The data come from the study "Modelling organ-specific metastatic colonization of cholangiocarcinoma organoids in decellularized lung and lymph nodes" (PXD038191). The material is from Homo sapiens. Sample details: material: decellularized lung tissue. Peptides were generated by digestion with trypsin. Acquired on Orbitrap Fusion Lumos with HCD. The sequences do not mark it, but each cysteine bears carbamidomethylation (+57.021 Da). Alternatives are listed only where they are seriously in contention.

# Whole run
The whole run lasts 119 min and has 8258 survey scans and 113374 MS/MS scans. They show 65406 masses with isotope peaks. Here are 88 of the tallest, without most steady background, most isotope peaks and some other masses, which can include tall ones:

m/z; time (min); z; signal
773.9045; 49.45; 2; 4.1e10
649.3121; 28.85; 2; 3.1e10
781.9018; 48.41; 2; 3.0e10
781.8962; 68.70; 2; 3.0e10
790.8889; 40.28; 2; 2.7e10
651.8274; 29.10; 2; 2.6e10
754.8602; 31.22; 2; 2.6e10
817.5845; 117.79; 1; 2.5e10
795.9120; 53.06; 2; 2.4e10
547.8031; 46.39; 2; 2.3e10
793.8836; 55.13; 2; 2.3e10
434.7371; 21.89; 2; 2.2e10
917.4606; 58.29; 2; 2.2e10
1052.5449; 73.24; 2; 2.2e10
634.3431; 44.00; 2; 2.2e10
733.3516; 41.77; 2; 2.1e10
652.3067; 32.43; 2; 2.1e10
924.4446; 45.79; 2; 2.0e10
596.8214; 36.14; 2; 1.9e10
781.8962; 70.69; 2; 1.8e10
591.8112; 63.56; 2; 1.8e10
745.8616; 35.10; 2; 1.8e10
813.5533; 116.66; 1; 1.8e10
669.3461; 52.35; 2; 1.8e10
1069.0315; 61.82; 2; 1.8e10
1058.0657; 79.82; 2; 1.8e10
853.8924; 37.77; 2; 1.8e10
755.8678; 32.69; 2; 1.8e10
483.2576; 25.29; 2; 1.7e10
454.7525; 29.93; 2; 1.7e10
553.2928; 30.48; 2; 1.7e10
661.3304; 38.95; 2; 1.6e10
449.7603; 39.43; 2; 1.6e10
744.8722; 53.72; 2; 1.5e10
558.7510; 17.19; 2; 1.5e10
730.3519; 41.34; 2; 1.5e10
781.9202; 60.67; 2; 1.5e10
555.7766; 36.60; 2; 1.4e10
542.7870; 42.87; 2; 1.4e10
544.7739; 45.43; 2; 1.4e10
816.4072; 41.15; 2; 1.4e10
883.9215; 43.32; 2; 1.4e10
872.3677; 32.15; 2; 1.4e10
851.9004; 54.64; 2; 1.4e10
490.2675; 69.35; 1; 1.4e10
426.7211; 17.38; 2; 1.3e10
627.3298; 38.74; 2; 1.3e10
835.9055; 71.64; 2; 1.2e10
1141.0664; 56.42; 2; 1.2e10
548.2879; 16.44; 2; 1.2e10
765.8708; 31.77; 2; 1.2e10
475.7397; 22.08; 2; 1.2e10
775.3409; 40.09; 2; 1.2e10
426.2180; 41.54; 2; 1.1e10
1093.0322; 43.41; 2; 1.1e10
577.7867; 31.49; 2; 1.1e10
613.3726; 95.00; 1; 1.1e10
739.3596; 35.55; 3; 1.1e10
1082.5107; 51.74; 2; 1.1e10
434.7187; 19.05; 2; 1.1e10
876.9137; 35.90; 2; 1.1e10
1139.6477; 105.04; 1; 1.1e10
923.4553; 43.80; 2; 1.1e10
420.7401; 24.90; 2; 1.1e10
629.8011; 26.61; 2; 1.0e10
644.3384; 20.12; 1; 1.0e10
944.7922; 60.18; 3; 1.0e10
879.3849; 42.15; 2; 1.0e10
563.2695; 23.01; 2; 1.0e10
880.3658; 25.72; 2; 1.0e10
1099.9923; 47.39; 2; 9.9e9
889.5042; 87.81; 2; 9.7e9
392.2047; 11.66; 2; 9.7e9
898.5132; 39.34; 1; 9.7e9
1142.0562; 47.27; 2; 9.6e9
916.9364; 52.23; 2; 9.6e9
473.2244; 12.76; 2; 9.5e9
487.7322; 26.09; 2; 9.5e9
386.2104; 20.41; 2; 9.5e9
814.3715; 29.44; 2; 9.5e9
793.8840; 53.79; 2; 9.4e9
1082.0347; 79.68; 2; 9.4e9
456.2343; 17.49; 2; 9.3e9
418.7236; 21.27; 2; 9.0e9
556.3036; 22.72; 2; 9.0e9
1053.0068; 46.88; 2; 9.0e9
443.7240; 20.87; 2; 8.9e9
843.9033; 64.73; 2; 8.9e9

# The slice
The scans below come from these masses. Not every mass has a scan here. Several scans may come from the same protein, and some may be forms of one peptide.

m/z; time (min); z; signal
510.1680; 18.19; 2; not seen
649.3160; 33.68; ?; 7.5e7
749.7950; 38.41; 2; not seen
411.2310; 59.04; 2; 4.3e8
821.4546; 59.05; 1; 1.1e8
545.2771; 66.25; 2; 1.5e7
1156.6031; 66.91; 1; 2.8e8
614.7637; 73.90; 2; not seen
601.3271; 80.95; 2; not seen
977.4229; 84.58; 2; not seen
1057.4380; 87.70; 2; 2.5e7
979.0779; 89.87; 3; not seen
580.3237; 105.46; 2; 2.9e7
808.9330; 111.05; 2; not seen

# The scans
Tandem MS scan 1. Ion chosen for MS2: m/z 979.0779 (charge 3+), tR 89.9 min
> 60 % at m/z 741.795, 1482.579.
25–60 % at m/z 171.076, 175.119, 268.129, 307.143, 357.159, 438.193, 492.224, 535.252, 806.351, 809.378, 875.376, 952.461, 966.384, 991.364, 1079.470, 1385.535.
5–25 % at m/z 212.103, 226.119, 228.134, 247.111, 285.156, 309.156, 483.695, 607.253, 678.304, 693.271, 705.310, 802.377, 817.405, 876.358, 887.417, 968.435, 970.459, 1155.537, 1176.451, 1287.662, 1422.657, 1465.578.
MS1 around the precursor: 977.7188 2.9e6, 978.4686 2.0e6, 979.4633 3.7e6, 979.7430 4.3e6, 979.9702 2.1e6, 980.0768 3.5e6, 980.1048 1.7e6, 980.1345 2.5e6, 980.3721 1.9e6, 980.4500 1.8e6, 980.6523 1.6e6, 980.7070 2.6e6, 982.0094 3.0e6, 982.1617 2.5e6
Likeliest peptide: CPVTYGQCLM[Oxidation]LNPPNFCEMDGQCK - 0.90
From: Antileukoproteinase (SLPI, P03973)
Peak labels: NP internal (212.103), LN internal (228.134), y2 (307.143), NPP internal (309.156), b3 (357.159), y4 (492.224), y5 (607.253), b6 (678.304), y11++ (693.271), y12++ (741.795), b7 (806.351), b8 (966.384), b9 (1079.470), y11 (1385.535), y12-NH3 (1465.578), y12 (1482.579)

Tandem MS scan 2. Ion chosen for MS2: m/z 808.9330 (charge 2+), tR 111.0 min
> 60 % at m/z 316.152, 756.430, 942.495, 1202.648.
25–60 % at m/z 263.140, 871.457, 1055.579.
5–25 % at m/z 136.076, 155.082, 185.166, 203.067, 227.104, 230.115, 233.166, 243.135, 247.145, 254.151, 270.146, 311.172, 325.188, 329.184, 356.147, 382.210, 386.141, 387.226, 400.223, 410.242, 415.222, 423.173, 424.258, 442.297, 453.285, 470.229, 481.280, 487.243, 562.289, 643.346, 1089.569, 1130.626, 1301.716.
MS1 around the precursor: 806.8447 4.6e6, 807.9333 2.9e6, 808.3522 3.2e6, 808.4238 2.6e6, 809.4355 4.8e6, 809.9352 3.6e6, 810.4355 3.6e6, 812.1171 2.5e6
Likeliest peptide: SDLVFLADLRPEEI - 0.99
From: Carbohydrate sulfotransferase 14 (CHST14, Q8NCH0)
Peak labels: b2 (203.067), PE internal (227.104), y2-H2O (243.135), VF internal (247.145), b3 (316.152), PEE internal (356.147), a4 (387.226), b4 (415.222), y4 (487.243), b5 (562.289), y5 (643.346), y6 (756.430), y7 (871.457), y8 (942.495), y9 (1055.579), b10 (1130.626), y10 (1202.648), y11 (1301.716)

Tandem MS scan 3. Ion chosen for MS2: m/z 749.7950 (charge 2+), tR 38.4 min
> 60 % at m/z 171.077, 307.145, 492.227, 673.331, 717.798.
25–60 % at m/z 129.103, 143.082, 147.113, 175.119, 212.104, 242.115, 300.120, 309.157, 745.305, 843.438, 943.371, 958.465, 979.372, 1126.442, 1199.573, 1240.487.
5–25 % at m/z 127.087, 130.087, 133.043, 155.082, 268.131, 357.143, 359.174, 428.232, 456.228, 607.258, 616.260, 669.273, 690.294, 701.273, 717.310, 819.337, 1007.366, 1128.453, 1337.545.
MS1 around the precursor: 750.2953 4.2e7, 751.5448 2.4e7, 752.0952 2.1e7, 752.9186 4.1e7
Relative to scan 1, this peptide measures about 1436.64 Da lighter. The peaks in common include scan 1's y2, y4 and y5.
Likeliest peptide: PPNFCEM[Oxidation]DGQCK - 0.99
From: Antileukoproteinase (SLPI, P03973)
Peak labels: y1-H2O (129.103), y1-NH3 (130.087), Imm-C(cam) (133.043), y1 (147.113), y2 (307.145), b3 (309.157), PNF internal (359.174), a4 (428.232), b4 (456.228), y4 (492.227), y5 (607.258), b5 (616.260), y11-CH4SO++ (669.273), y6-CH4SO (690.294), y11++ (701.273), a6 (717.310), precursor-CH4SO++ (717.798), b6 (745.305), y7-CH4SO (819.337), b8-CH4SO (943.371), a8 (979.372), b8 (1007.366), y9-CH4SO (1126.442), b10-CH4SO (1128.453), y10-CH4SO (1240.487), y11-CH4SO (1337.545)

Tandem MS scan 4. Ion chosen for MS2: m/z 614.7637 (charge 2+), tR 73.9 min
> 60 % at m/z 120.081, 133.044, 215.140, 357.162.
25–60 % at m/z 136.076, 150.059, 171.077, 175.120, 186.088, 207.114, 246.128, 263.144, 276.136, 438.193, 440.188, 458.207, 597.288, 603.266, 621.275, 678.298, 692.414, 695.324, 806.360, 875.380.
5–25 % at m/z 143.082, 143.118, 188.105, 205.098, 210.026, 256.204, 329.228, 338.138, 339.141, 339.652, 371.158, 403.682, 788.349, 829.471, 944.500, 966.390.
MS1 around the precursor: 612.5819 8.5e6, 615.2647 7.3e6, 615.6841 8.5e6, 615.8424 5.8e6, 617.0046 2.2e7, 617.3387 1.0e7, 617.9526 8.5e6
Compared with scan 1, this peptide measures about 1706.70 Da lighter. The peaks in common include that scan's b3, b6, b7 and b8.
Likeliest peptide: CPVTYGQCLM - 0.99
From: Antileukoproteinase (SLPI, P03973)
Peak labels: a1 (133.044), Imm-Y (136.076), y1 (150.059), GQ internal (186.088), y2 (263.144), b3 (357.162), b4 (458.207), b5-H2O (603.266), b5 (621.275), b6 (678.298), b7-H2O (788.349), b7 (806.360), b8 (966.390)

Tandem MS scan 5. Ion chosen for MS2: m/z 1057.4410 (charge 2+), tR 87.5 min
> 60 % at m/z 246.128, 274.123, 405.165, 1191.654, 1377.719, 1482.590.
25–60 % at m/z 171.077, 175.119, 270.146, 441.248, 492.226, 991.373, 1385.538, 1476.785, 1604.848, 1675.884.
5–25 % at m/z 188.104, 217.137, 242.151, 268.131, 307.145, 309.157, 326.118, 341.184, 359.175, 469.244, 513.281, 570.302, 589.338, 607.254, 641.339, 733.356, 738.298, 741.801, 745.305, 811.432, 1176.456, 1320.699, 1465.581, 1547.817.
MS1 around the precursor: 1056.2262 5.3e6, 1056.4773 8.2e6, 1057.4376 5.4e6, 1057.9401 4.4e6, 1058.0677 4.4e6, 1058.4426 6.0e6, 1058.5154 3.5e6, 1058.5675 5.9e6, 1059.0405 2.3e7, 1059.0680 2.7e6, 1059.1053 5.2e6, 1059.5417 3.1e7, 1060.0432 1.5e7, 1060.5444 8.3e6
Relative to scan 3, this peptide measures about 615.29 Da heavier. Recurring here: that scan's y2, y4 and y5.
Likeliest peptide: CLMLNPPNFCEMDGQCK - 0.99
From: Antileukoproteinase (SLPI, P03973)
Peak labels: a2 (246.128), b2 (274.123), y2 (307.145), NPP internal (309.157), MLN internal (359.175), b3 (405.165), y4 (492.226), y5 (607.254), y6 (738.298), y12++ (741.801), PPNFCE internal (745.305), y11 (1385.538), y12 (1482.590)

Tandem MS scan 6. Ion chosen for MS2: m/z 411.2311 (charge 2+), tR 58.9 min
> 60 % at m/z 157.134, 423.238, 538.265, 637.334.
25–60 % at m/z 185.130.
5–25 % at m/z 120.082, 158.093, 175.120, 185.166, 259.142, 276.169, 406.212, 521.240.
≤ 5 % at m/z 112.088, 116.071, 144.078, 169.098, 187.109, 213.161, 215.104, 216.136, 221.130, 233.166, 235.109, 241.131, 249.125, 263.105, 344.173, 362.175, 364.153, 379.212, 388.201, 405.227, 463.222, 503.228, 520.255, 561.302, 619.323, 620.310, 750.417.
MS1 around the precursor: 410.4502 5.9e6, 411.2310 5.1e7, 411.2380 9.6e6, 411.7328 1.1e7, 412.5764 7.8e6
Likeliest peptide: ALVN[Deamidated]FTR - 0.99
From: Basement membrane-specific heparan sulfate proteoglycan core protein (HSPG2, P98160)
Peak labels: Imm-R-NH3 (112.088), Imm-F (120.082), a2 (157.134), y1-NH3 (158.093), y1 (175.120), b2 (185.130), LV-CO internal (185.166), VN[Deamidated]-CO internal (187.109), LV internal (213.161), VN[Deamidated] internal (215.104), FT-CO internal (221.130), N[Deamidated]F-CO internal (235.109), FT internal (249.125), y2-NH3 (259.142), N[Deamidated]F internal (263.105), y2 (276.169), VN[Deamidated]F internal (362.175), N[Deamidated]FT internal (364.153), y3-H2O (405.227), y3-NH3 (406.212), y3 (423.238), VN[Deamidated]FT internal (463.222), y4-H2O (520.255), y4-NH3 (521.240), y4 (538.265), y5-H2O (619.323), y5-NH3 (620.310), y5 (637.334), y6 (750.417)

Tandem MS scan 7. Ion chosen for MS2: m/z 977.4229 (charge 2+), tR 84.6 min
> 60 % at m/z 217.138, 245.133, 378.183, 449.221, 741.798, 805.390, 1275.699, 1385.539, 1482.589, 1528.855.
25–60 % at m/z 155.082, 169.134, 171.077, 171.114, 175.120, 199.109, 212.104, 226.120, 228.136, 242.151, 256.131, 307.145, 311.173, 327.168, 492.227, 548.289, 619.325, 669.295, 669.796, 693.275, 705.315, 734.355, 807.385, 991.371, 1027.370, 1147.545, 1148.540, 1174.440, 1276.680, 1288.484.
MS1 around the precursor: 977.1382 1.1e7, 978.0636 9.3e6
Compared with scan 5, the neutral mass is about 160.04 Da lighter. Recurring here: that scan's y2, y4, y11, y12 and y12++. Shifted by that mass: that scan's b3 to 245.133 (b2 here).
Likeliest peptide: LMLNPPNFCEMDGQCK - 0.99
From: Antileukoproteinase (SLPI, P03973)
Peak labels: a2 (217.138), b2 (245.133), y2 (307.145), y4 (492.227), y11++ (693.275), y12++ (741.798), y8 (1027.370), y9 (1174.440), y10 (1288.484), y11 (1385.539), y12 (1482.589)

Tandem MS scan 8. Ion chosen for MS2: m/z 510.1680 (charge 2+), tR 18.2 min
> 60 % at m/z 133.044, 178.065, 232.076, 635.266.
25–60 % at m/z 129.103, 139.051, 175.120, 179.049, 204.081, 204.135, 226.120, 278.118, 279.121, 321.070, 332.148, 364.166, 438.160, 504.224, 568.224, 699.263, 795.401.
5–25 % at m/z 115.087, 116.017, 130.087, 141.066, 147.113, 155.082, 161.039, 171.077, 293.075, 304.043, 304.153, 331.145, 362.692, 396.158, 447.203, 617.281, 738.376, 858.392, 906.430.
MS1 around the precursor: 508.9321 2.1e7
Likeliest peptide: CCMGM[Oxidation]CGK - 0.98
From: Antileukoproteinase (SLPI, P03973)
Peak labels: y1-H2O (129.103), y1-NH3 (130.087), a1 (133.044), y1 (147.113), y2 (204.135), a2 (293.075), b2 (321.070), y3 (364.166), y4-CH4SO (447.203), y5-CH4SO (504.224), y5 (568.224), y6-CH4SO (635.266), y6 (699.263)

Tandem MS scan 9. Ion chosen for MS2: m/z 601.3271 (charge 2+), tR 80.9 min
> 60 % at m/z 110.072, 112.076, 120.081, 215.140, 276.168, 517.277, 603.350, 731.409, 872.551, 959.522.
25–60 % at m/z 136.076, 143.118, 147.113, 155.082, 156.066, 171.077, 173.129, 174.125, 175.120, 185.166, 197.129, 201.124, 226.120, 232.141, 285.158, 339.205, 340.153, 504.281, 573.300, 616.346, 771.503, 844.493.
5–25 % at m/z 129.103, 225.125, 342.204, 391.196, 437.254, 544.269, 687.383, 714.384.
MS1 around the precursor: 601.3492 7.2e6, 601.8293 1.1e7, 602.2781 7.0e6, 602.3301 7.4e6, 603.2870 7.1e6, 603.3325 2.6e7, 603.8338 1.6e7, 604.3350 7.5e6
Likeliest peptide: ELDLQVLDTR - 0.99
From: Granzyme M (GZMM, P51124)
Peak labels: y1 (175.120), a2 (215.140), b2-H2O (225.125), y2 (276.168), b3-H2O (340.153), LDL internal (342.204), y3 (391.196), y4 (504.281), y5 (603.350), y6-NH3 (714.384), y6 (731.409), y7 (844.493), y8 (959.522)

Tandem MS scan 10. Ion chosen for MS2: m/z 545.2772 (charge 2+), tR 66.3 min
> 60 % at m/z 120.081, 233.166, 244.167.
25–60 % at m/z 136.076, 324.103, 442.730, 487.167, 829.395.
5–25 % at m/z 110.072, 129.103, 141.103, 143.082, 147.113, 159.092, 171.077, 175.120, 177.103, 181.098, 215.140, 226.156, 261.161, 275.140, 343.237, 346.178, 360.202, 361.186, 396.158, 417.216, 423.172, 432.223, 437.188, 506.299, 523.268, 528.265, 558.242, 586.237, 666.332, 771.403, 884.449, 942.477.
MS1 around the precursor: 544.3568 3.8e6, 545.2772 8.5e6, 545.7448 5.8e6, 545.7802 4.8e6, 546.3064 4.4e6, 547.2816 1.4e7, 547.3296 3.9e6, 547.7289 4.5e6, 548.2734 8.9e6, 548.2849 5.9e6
Likeliest peptide: FLYCYVPK - 0.99
From: Carbohydrate sulfotransferase 14 (CHST14, Q8NCH0)
Peak labels: Imm-F (120.081), y1-H2O (129.103), Imm-Y (136.076), y1 (147.113), y2-H2O (226.156), a2 (233.166), y2 (244.167), b2 (261.161), YC internal (324.103), y3 (343.237), CYV internal (423.172), LYC internal (437.188), YCY internal (487.167), y4 (506.299), YCYV internal (586.237), y5 (666.332), y6 (829.395), y7 (942.477)

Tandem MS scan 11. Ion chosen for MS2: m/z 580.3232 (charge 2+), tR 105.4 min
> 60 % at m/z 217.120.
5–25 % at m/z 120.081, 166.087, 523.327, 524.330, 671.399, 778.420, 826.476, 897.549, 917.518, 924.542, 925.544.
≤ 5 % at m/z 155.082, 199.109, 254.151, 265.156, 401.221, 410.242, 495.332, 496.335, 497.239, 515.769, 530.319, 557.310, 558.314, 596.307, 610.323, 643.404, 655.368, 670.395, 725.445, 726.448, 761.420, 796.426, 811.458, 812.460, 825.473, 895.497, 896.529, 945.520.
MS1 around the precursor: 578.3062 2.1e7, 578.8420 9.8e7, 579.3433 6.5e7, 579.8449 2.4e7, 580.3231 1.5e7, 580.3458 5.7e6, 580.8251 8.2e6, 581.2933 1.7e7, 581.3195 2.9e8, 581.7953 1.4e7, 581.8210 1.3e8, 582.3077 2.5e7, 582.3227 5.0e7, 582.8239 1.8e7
Likeliest peptide: IPGDQVVSVVF - 0.80
From: Basement membrane-specific heparan sulfate proteoglycan core protein (HSPG2, P98160), if the peptide is right
Peak labels: Imm-F (120.081), y1 (166.087), y2 (265.156), b6 (610.323), b8-H2O (778.420), b8 (796.426), b9 (895.497)

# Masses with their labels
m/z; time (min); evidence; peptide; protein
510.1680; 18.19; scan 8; CCMGM[Oxidation]CGK; SLPI
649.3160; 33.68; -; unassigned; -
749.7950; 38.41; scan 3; PPNFCEM[Oxidation]DGQCK; SLPI
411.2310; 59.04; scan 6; ALVN[Deamidated]FTR; HSPG2
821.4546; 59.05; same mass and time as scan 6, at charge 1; ALVN[Deamidated]FTR; HSPG2
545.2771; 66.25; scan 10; FLYCYVPK; CHST14
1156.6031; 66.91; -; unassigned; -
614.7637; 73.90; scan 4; CPVTYGQCLM; SLPI
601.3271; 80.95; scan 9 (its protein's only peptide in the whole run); ELDLQVLDTR; GZMM (rests on one peptide)
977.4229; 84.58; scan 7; LMLNPPNFCEMDGQCK; SLPI
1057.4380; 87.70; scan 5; CLMLNPPNFCEMDGQCK; SLPI
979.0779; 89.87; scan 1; CPVTYGQCLM[Oxidation]LNPPNFCEMDGQCK; SLPI
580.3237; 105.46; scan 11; IPGDQVVSVVF (uncertain); HSPG2, if the peptide is right
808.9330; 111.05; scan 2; SDLVFLADLRPEEI; CHST14

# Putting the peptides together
- Scans 1, 3, 4, 5, 7 and 8: 6 peptides of Antileukoproteinase (SLPI, P03973). These scans cover residues 89-112 and 117-124 of its 132 residues.
- Scans 2 and 10: 2 peptides of Carbohydrate sulfotransferase 14 (CHST14, Q8NCH0). These scans cover residues 149-156 and 186-199 of its 376 residues.